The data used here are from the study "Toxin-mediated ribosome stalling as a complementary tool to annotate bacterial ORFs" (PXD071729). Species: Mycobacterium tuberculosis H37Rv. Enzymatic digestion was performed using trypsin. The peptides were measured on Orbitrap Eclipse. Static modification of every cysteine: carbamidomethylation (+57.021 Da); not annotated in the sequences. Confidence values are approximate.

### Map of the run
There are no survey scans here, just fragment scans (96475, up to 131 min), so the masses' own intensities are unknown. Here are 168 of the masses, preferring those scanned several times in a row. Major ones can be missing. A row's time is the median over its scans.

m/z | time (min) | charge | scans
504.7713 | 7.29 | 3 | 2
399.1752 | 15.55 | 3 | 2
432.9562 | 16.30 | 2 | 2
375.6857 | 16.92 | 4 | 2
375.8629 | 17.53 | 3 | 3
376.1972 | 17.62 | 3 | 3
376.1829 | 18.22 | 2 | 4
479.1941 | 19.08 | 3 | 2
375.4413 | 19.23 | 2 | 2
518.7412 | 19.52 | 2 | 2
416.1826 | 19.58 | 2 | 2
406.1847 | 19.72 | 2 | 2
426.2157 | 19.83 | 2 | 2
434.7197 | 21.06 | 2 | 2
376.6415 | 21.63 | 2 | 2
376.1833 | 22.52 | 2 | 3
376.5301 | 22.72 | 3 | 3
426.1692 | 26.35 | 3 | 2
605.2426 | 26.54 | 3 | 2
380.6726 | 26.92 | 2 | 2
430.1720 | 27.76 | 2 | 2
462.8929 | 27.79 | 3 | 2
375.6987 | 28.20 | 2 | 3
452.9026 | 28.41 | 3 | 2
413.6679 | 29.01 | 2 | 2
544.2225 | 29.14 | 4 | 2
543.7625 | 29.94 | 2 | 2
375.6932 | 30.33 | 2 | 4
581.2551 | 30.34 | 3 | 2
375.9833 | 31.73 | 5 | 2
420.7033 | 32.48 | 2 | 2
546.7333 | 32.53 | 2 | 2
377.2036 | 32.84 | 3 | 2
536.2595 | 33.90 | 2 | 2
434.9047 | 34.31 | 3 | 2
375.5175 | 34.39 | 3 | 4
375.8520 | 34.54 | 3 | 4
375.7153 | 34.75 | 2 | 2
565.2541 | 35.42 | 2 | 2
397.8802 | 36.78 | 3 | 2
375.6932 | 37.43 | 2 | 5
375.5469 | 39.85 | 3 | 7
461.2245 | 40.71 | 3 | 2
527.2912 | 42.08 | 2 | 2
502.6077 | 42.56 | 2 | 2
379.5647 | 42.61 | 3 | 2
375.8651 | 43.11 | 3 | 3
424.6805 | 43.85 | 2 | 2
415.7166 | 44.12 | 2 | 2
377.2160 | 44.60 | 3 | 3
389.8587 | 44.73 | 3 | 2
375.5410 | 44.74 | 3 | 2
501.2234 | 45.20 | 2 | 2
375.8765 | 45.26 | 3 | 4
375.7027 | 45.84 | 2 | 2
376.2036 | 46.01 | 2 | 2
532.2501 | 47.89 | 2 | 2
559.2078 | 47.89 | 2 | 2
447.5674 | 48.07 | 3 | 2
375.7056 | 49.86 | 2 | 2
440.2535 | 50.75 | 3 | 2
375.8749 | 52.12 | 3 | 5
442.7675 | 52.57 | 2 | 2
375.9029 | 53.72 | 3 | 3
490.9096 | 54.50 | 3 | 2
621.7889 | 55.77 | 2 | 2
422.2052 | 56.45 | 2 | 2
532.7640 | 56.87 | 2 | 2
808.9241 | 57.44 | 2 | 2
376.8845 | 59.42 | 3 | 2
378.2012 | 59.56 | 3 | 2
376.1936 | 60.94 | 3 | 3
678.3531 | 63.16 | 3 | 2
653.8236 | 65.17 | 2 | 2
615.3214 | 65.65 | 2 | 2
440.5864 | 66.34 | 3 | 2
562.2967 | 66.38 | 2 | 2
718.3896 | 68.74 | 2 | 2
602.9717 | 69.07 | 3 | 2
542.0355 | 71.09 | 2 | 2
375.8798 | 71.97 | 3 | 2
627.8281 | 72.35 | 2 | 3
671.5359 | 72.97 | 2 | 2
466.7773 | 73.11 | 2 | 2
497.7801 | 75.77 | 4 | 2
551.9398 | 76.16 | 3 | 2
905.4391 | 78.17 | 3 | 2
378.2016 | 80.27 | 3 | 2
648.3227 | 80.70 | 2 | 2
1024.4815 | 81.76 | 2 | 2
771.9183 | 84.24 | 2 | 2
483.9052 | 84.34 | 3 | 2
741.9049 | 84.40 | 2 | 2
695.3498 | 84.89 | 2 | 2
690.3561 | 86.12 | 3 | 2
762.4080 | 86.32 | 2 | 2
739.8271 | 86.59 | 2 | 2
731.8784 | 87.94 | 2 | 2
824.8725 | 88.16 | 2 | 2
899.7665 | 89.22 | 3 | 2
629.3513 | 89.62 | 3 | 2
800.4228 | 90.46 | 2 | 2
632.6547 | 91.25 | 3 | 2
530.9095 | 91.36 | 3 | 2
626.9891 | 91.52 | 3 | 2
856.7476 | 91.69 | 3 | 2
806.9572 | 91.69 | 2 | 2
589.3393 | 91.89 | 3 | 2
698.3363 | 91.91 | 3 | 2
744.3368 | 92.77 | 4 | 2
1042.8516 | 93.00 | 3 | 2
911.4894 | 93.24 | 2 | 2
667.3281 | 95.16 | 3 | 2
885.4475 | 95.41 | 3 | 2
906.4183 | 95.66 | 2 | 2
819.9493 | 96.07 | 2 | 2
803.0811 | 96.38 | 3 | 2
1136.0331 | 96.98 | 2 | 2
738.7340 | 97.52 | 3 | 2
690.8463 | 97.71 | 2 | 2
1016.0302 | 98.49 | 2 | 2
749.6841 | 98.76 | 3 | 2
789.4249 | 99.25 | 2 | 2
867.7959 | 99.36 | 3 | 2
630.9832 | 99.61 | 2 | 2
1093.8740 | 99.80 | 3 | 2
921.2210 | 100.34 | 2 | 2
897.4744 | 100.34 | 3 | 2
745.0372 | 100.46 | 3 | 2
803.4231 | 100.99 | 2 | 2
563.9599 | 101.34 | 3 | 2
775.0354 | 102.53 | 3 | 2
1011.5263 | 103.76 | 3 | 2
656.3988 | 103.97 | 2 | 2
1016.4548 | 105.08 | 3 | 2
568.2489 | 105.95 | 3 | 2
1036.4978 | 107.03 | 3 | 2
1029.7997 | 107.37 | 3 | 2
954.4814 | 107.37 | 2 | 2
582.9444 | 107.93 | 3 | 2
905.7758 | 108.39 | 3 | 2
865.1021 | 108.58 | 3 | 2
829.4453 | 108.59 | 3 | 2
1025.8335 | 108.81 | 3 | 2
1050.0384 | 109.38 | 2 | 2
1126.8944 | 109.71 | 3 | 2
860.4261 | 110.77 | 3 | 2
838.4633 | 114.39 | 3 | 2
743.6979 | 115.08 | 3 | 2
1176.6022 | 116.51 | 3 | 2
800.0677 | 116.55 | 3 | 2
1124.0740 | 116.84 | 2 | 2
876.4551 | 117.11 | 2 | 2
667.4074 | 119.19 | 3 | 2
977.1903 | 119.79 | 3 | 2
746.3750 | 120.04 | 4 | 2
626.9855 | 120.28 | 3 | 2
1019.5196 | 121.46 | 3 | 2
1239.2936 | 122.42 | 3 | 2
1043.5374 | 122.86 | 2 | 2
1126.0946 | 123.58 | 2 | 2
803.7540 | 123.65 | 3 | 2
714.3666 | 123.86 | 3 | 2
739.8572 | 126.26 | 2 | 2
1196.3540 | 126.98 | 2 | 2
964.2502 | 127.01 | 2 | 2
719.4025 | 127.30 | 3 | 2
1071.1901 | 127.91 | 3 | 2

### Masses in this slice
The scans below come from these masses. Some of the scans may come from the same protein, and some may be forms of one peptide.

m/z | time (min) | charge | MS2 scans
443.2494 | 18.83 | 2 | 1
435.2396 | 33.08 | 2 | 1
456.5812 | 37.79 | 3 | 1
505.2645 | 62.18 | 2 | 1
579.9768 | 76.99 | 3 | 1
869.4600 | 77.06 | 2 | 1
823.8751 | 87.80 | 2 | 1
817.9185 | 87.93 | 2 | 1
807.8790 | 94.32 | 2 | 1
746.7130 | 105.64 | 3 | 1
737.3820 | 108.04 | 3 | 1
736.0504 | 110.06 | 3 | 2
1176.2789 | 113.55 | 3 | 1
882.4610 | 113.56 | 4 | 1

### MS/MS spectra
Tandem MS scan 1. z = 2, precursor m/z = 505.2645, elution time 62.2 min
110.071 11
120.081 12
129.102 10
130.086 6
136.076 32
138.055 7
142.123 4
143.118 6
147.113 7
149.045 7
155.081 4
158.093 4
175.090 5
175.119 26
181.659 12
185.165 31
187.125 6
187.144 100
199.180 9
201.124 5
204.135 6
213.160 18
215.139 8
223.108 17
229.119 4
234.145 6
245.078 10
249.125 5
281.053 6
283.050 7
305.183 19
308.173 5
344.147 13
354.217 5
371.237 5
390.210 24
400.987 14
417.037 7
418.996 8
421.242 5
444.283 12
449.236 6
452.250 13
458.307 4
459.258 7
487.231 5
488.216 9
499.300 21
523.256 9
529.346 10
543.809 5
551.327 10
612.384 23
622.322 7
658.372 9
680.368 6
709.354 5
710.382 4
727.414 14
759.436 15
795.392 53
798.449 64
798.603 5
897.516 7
Suggested sequence: TIDEVFTGK 99%
Source protein: Putative succinate-semialdehyde dehydrogenase [NADP(+)] 2 (gabD2, P9WNX7)
Matched peaks:
147.113: y1
204.135: y2
305.183: y3
452.250: y4
551.327: y5
680.368: y6
795.392: y7
215.139: b2
129.102: y1-18
130.086: y1-17
187.144: a2
344.147: int. DEV
120.081: imm(F)

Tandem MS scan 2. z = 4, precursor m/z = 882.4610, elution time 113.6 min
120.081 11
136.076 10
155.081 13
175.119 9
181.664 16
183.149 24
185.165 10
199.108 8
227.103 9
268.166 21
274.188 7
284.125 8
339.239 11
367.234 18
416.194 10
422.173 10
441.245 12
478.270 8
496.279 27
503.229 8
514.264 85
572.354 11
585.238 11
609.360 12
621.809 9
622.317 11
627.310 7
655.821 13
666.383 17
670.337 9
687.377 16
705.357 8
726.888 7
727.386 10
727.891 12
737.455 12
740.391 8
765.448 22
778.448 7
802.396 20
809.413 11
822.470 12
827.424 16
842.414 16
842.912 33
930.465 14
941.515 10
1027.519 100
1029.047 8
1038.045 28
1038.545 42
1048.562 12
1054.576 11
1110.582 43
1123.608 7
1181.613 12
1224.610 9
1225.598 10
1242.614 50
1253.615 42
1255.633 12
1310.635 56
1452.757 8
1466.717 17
Suggested sequence: VLNNPTTSPFGNPIPGLVELGVGPEPGADDANLVR 90%
Source protein: Iron-dependent repressor IdeR (ideR, P9WMH1)
Matched peaks:
175.119: y1
274.188: y2
572.354: y5
687.377: y6
930.465: y9
1027.519: y10
514.264: y10^2+
1253.615: y12
627.310: y12^2+
1310.635: y13
655.821: y13^2+
705.357: y14^2+
1466.717: y15
1038.045: y21^2+
441.245: b4
740.391: b7
827.424: b8
1242.614: b12
1452.757: b14
1029.047: y21-18^2+
622.317: b6-17
809.413: b8-18
1224.610: b12-18
1225.598: b12-17
185.165: a2
155.081: int. PG
199.108: int. PT
227.103: int. PE
268.166: int. IPG
284.125: int. GPE
367.234: int. PGLV
416.194: int. PFGN
496.279: int. PGLVE
609.360: int. PGLVEL
120.081: imm(F)
1038.545: y21^2+ iso1

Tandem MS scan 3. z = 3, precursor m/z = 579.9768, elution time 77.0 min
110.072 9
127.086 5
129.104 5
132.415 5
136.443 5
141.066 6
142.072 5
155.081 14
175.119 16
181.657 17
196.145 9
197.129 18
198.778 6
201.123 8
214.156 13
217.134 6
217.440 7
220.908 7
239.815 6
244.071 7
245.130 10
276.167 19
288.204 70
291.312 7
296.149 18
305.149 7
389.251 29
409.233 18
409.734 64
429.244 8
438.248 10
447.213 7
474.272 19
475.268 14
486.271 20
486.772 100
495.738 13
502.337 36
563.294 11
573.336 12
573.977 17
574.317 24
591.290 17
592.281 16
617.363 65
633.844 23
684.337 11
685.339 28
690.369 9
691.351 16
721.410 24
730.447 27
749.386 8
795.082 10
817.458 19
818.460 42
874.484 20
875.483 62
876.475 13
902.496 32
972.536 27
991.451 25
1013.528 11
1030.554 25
Suggested sequence: QLTEHVQGDIDLITR 99%
Source protein: Iron-dependent repressor IdeR (ideR, P9WMH1)
Matched peaks:
175.119: y1
276.167: y2
389.251: y3
502.337: y4
617.363: y5
730.447: y6
902.496: y8
1030.554: y9
633.844: y11^2+
1013.528: y9-17
591.290: b5-18
296.149: b5-18^2+
991.451: b9-17
495.738: b9-18^2+
214.156: a2
573.977: prec-18^3+
110.072: imm(H)
574.317: prec-18^3+ iso1
Further peaks fit a co-eluting peptide: ADPGPFVADLR (2+), giving y2 288.204, y5 573.336, b7 684.337, y7 817.458, y8 874.484

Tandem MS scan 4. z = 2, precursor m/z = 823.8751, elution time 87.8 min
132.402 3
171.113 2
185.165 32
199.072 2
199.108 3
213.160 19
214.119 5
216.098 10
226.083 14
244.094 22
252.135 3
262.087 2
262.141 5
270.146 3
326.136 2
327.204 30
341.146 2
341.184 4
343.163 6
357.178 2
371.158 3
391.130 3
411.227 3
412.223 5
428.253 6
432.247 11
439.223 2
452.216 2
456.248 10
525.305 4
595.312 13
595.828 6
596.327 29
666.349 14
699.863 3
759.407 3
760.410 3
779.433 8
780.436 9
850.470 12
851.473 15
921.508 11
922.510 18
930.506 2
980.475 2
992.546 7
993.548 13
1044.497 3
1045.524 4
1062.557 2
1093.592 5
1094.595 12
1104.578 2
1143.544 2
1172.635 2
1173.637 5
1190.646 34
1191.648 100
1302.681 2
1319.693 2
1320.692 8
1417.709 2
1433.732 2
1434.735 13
Suggested sequence: M[Oxidation]NELVDTTEM[Oxidation]YLR 90%
Source protein: Iron-dependent repressor IdeR (ideR, P9WMH1)
Matched peaks:
1143.544: y9
262.087: b2
391.130: b3
980.475: y8-64
Further peaks fit a co-eluting peptide: IVNEPTAAALAYGLDK (2+), giving b2 213.160, y2 262.141, b3 327.204, y4 432.247, b4 456.248, y5 595.312, y6 666.349, y7 779.433, y8 850.470, y9 921.508, y10 992.546, y11 1093.592, y12 1190.646, y13 1319.693, y14 1433.732

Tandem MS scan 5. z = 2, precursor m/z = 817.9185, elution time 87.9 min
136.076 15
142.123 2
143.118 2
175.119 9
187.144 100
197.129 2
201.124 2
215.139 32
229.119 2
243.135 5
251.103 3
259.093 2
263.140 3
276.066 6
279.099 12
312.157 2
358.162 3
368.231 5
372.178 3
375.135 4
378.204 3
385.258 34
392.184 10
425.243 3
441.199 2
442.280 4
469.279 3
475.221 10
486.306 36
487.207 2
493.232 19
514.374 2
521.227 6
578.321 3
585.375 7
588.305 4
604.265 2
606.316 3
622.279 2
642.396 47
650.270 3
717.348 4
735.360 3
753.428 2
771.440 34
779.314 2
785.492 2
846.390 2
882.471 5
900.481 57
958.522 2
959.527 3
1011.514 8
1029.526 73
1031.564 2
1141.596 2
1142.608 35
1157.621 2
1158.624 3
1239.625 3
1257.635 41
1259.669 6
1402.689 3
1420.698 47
Suggested sequence: TIYDLEEEGVTPLR 99%
Source protein: Iron-dependent repressor IdeR (ideR, P9WMH1)
Matched peaks:
175.119: y1
385.258: y3
486.306: y4
585.375: y5
642.396: y6
771.440: y7
900.481: y8
1029.526: y9
1142.608: y10
1257.635: y11
1420.698: y12
215.139: b2
378.204: b3
493.232: b4
606.316: b5
735.360: b6
368.231: y3-17
469.279: y4-17
753.428: y7-18
882.471: y8-18
1011.514: y9-18
1239.625: y11-18
1402.689: y12-18
197.129: b2-18
475.221: b4-18
588.305: b5-18
717.348: b6-18
846.390: b7-18
187.144: a2
578.321: a5
201.124: int. VT
229.119: int. DL
243.135: int. LE
251.103: int. YD-28
259.093: int. EE
279.099: int. YD
358.162: int. DLE
372.178: int. LEE
392.184: int. IYD
487.207: int. DLEE
521.227: int. YDLE
136.076: imm(Y)
Further peaks fit a co-eluting peptide: CDVTQADDVDILIR (2+), giving b2 276.066, b3 375.135, y4 514.374, y8 958.522, y10 1157.621

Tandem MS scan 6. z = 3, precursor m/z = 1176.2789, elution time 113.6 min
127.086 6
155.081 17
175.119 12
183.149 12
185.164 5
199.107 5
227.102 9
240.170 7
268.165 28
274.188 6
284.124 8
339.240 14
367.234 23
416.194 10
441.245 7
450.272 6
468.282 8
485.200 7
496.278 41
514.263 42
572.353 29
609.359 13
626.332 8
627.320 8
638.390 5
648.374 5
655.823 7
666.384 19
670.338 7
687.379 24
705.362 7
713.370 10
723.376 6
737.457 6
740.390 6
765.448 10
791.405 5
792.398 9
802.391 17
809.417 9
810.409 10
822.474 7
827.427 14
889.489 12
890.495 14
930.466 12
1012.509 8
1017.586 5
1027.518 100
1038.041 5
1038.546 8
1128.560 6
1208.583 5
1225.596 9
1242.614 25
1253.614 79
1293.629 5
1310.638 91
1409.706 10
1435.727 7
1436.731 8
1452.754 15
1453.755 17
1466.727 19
The same neutral mass as scan 2, in a different charge state and at about the same time. Recurring here: that scan's y10, y10^2+, y12, y13, y13^2+, y14^2+, y15 and y21^2+.
Suggested sequence: VLNNPTTSPFGNPIPGLVELGVGPEPGADDANLVR 99%
Source protein: Iron-dependent repressor IdeR (ideR, P9WMH1)
Matched peaks:
175.119: y1
274.188: y2
572.353: y5
687.379: y6
930.466: y9
1027.518: y10
514.263: y10^2+
1253.614: y12
1310.638: y13
655.823: y13^2+
1409.706: y14
705.362: y14^2+
1466.727: y15
1038.041: y21^2+
441.245: b4
740.390: b7
827.427: b8
1242.614: b12
1452.754: b14
809.417: b8-18
1225.596: b12-17
1435.727: b14-17
185.164: a2
127.086: int. PG-28
155.081: int. PG
199.107: int. PT
227.102: int. PE
268.165: int. IPG
284.124: int. GPE
367.234: int. PGLV
416.194: int. PFGN
496.278: int. PGLVE
609.359: int. PGLVEL
626.332: int. PFGNPI
1038.546: y21^2+ iso1
1436.731: b14-17 iso1
1453.755: b14 iso1

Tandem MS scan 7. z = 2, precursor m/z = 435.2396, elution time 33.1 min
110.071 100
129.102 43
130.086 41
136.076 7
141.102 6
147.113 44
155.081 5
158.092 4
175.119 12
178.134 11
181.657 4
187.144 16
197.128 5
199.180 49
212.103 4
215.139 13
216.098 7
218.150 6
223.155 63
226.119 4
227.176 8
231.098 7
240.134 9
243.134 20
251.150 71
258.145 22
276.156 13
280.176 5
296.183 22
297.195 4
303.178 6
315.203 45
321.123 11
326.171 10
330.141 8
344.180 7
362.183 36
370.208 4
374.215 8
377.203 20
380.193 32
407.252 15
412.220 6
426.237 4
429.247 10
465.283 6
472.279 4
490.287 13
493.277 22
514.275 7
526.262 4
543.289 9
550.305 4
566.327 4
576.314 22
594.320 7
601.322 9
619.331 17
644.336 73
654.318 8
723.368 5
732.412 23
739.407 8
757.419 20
Suggested sequence: HLELTEK 99%
Source protein: Iron-dependent repressor IdeR (ideR, P9WMH1)
Matched peaks:
147.113: y1
276.156: y2
377.203: y3
490.287: y4
619.331: y5
732.412: y6
251.150: b2
380.193: b3
493.277: b4
594.320: b5
723.368: b6
129.102: y1-18
130.086: y1-17
258.145: y2-18
472.279: y4-18
601.322: y5-18
576.314: b5-18
223.155: a2
465.283: a4
566.327: a5
426.237: prec-18^2+
187.144: int. LT-28
197.128: int. LT-18
215.139: int. LT
231.098: int. TE
243.134: int. LE
326.171: int. ELT-18
344.180: int. ELT
110.071: imm(H)
Further peaks fit a co-eluting peptide: LLTNNPAK (2+), giving y2 218.150, b2 227.176, y3 315.203, y4 429.247, y5 543.289, y6 644.336, y7 757.419

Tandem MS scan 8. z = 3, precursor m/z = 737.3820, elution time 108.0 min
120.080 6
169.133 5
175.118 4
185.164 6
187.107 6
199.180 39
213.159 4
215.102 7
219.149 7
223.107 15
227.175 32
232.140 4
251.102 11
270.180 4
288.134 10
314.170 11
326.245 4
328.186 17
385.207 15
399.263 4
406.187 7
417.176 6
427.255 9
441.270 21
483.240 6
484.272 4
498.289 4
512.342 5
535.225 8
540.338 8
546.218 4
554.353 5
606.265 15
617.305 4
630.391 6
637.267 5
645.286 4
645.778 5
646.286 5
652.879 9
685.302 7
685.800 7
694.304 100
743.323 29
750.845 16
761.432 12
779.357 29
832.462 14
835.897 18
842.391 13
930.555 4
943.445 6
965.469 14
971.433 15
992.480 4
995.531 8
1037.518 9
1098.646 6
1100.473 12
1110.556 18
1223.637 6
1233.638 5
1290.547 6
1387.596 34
Suggested sequence: LLVDVIGLPW[Trp->Kynurenin]EEVHAEACR 90%
Source protein: Iron-dependent repressor IdeR (ideR, P9WMH1)
Matched peaks:
175.118: y1
406.187: y3
535.225: y4
606.265: y5
743.323: y6
842.391: y7
971.433: y8
1100.473: y9
1290.547: y10
645.778: y10^2+
1387.596: y11
694.304: y11^2+
750.845: y12^2+
779.357: y13^2+
835.897: y14^2+
992.480: y17^2+
227.175: b2
326.245: b3
441.270: b4
540.338: b5
637.267: y10-17^2+
685.302: y11-18^2+
199.180: a2
512.342: a5
185.164: int. LV-28
187.107: int. VD-28
213.159: int. LV
215.102: int. VD
270.180: int. VIG
288.134: int. PW[Trp->Kynurenin]
314.170: int. VDV
328.186: int. LVD
385.207: int. DVIG
417.176: int. PW[Trp->Kynurenin]E
427.255: int. LVDV
546.218: int. PW[Trp->Kynurenin]EE
645.286: int. PW[Trp->Kynurenin]EEV
685.800: y11-18^2+ iso1

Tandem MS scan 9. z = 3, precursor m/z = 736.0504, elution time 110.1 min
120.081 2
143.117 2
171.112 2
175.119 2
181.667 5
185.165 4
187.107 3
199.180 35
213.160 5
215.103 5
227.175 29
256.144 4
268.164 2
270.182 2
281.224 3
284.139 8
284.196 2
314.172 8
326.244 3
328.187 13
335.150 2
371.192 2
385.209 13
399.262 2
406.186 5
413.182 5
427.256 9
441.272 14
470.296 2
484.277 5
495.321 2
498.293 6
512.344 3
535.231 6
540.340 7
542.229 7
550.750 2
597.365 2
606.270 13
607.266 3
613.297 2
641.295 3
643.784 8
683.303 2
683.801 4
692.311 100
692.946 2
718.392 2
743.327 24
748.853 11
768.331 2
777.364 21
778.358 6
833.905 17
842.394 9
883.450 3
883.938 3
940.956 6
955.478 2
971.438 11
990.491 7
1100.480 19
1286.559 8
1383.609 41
Compared with scan 8, the neutral mass is about 3.99 Da lighter. Shared peaks include scan 8's y1, y3, y4, y5, y6, y7, y8 and y9. Shifted by that mass, divided by the ion's charge: that scan's y10 to 1286.559, y10^2+ to 643.784, y11 to 1383.609, y11^2+ to 692.311, y12^2+ to 748.853.
Suggested sequence: LLVDVIGLPWEEVHAEACR 99%
Source protein: Iron-dependent repressor IdeR (ideR, P9WMH1)
Matched peaks:
175.119: y1
335.150: y2
406.186: y3
535.231: y4
606.270: y5
743.327: y6
842.394: y7
971.438: y8
1100.480: y9
550.750: y9^2+
1286.559: y10
643.784: y10^2+
1383.609: y11
692.311: y11^2+
748.853: y12^2+
777.364: y13^2+
833.905: y14^2+
940.956: y16^2+
990.491: y17^2+
227.175: b2
326.244: b3
441.272: b4
540.340: b5
542.229: y9-17^2+
683.303: y11-18^2+
683.801: y11-17^2+
199.180: a2
512.344: a5
143.117: int. IG-28
171.112: int. IG
185.165: int. LV-28
187.107: int. VD-28
213.160: int. LV
215.103: int. VD
256.144: int. PW-28
268.164: int. GLP
270.182: int. VIG
284.139: int. PW
284.196: int. IGL
314.172: int. VDV
328.187: int. LVD
385.209: int. DVIG
413.182: int. PWE
427.256: int. LVDV
641.295: int. PWEEV
778.358: int. PWEEVH

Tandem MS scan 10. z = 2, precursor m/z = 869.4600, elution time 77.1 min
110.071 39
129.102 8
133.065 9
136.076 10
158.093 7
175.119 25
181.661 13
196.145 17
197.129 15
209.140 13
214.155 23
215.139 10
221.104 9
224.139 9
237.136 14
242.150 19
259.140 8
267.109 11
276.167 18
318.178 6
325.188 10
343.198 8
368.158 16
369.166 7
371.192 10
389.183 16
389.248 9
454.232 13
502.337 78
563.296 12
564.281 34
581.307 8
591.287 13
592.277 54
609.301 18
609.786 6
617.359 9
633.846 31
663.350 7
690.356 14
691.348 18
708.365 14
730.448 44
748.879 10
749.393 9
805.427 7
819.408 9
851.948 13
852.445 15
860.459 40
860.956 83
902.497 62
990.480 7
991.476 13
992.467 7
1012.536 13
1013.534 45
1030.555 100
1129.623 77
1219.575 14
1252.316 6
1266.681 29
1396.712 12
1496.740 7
Same neutral mass as scan 3, in a different charge state and at about the same time. Recurring here: scan 3's y2, y3, y4, y5, y6, y8, y9 and y11^2+.
Suggested sequence: QLTEHVQGDIDLITR 99%
Source protein: Iron-dependent repressor IdeR (ideR, P9WMH1)
Matched peaks:
175.119: y1
276.167: y2
389.248: y3
502.337: y4
617.359: y5
730.448: y6
902.497: y8
1030.555: y9
1129.623: y10
1266.681: y11
633.846: y11^2+
805.427: y14^2+
242.150: b2
343.198: b3
609.301: b5
708.365: b6
158.093: y1-17
259.140: y2-17
1012.536: y9-18
1013.534: y9-17
224.139: b2-18
325.188: b3-18
454.232: b4-18
591.287: b5-18
592.277: b5-17
690.356: b6-18
691.348: b6-17
819.408: b7-17
1219.575: b11-17
609.786: b11-18^2+
214.155: a2
581.307: a5
860.459: prec-18^2+
860.956: prec-17^2+
197.129: int. LT-18
209.140: int. HV-28
215.139: int. LT
237.136: int. HV
267.109: int. EH
368.158: int. TEH
110.071: imm(H)

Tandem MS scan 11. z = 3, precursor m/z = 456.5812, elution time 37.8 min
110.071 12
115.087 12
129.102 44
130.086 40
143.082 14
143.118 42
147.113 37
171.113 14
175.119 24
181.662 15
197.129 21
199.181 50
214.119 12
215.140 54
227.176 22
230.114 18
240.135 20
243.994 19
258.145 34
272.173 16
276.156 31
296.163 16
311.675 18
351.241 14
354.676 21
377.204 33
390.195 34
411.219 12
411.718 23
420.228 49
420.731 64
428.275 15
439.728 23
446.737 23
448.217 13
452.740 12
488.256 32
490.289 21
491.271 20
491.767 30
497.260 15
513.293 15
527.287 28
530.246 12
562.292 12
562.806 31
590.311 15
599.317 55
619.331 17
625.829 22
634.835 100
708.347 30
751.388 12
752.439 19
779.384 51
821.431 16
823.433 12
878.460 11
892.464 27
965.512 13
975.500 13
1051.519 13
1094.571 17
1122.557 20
Compared with scan 7, the neutral mass is about 498.26 Da heavier. Recurring here: that scan's y1, y2, y3, y4 and y5.
Suggested sequence: VAGDRHLELTEK 99%
Source protein: Iron-dependent repressor IdeR (ideR, P9WMH1)
Matched peaks:
147.113: y1
276.156: y2
377.204: y3
490.289: y4
619.331: y5
513.293: y8^2+
599.317: y10^2+
634.835: y11^2+
171.113: b2
439.728: b8^2+
129.102: y1-18
130.086: y1-17
258.145: y2-18
562.292: y9-17^2+
590.311: y10-18^2+
625.829: y11-18^2+
143.118: a2
110.071: imm(H)

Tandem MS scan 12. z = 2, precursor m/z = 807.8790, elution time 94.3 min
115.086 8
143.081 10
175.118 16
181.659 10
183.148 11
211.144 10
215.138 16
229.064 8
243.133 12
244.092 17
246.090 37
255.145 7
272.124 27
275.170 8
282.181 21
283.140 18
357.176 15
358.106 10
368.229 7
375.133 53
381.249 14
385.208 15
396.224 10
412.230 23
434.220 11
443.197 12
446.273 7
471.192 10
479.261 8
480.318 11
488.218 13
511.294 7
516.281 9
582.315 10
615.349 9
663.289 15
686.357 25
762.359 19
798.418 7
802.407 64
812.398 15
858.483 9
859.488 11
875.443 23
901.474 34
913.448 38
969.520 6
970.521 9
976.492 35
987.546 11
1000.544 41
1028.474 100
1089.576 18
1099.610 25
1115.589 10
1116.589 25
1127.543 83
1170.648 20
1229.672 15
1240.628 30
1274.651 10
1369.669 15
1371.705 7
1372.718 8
Suggested sequence: MNELVDTTEMYLR 99%
Source protein: Iron-dependent repressor IdeR (ideR, P9WMH1)
Matched peaks:
175.118: y1
812.398: y6
913.448: y7
1028.474: y8
1127.543: y9
1240.628: y10
1369.669: y11
246.090: b2
375.133: b3
488.218: b4
229.064: b2-17
358.106: b3-17
471.192: b4-17
357.176: int. NEL
Further peaks fit a co-eluting peptide: ELPGGALTLVNDAGMR (2+), giving b2 243.133, y4 434.220, y6 663.289, y7 762.359, y8 875.443, y9 976.492, y10 1089.576, y13 1274.651, y14 1371.705

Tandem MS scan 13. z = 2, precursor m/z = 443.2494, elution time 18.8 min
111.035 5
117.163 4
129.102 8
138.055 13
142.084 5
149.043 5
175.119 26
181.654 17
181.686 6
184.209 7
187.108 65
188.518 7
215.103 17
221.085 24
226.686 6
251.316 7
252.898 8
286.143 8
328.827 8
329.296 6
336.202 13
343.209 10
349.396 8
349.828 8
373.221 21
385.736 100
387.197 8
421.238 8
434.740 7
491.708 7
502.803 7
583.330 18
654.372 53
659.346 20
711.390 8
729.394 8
Suggested sequence: DVAARPTR 75%; or none of these 25%
Source protein: Putative succinate-semialdehyde dehydrogenase [NADP(+)] 2 (gabD2, P9WNX7), if the peptide is right
Matched peaks:
175.119: y1
373.221: y3
336.202: y6^2+
385.736: y7^2+
215.103: b2
286.143: b3
583.330: y5-17
654.372: y6-17
187.108: a2
434.740: prec-17^2+

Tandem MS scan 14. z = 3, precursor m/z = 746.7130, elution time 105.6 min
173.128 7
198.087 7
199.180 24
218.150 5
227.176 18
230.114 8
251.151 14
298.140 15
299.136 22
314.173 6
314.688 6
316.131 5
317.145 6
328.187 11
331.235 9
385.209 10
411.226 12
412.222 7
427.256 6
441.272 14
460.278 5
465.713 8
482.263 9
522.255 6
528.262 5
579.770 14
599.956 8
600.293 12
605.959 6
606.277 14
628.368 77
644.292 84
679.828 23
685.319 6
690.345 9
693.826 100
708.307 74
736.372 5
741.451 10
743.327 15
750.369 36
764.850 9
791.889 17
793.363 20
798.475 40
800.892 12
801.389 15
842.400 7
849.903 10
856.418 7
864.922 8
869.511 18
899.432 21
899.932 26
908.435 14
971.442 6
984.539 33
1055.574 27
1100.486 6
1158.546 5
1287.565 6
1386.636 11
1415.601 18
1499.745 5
Compared with scan 9, the neutral mass is about 31.99 Da heavier. Shared peaks include that scan's b2, b4, y5, y6, y7, y8 and y9. Moved by the same mass, divided by the ion's charge: scan 9's y11 to 1415.601, y11^2+ to 708.307, y12^2+ to 764.850, y13^2+ to 793.363, y14^2+ to 849.903.
Suggested sequence: LLVDVIGLPW[Dioxidation]EEVHAEACR 90%
Source protein: Iron-dependent repressor IdeR (ideR, P9WMH1)
Matched peaks:
606.277: y5
743.327: y6
842.400: y7
971.442: y8
1100.486: y9
1415.601: y11
708.307: y11^2+
764.850: y12^2+
793.363: y13^2+
849.903: y14^2+
899.432: y15^2+
227.176: b2
441.272: b4
199.180: a2
314.173: int. VDV
328.187: int. LVD
385.209: int. DVIG
427.256: int. LVDV
899.932: y15^2+ iso1

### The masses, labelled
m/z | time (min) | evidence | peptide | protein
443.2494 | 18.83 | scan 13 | DVAARPTR (uncertain) | gabD2, if the peptide is right
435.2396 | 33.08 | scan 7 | HLELTEK | ideR
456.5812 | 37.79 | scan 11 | VAGDRHLELTEK | ideR
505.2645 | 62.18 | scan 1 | TIDEVFTGK | gabD2
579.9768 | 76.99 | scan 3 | QLTEHVQGDIDLITR | ideR
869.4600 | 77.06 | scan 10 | QLTEHVQGDIDLITR | ideR
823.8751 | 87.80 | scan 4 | M[Oxidation]NELVDTTEM[Oxidation]YLR | ideR
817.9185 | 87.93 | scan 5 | TIYDLEEEGVTPLR | ideR
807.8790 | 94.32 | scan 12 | MNELVDTTEMYLR | ideR
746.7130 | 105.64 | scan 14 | LLVDVIGLPW[Dioxidation]EEVHAEACR | ideR
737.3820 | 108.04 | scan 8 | LLVDVIGLPW[Trp->Kynurenin]EEVHAEACR | ideR
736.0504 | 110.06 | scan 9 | LLVDVIGLPWEEVHAEACR | ideR
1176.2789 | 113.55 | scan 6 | VLNNPTTSPFGNPIPGLVELGVGPEPGADDANLVR | ideR
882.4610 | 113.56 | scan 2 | VLNNPTTSPFGNPIPGLVELGVGPEPGADDANLVR | ideR

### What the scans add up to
- Scans 2, 3, 4, 5, 6, 7, 8, 9, 10, 11, 12 and 14: 7 peptides of Iron-dependent repressor IdeR (ideR, P9WMH1). These scans cover residues 1-27, 56-67, 85-103, 119-153 and 169-183 of its 230 residues.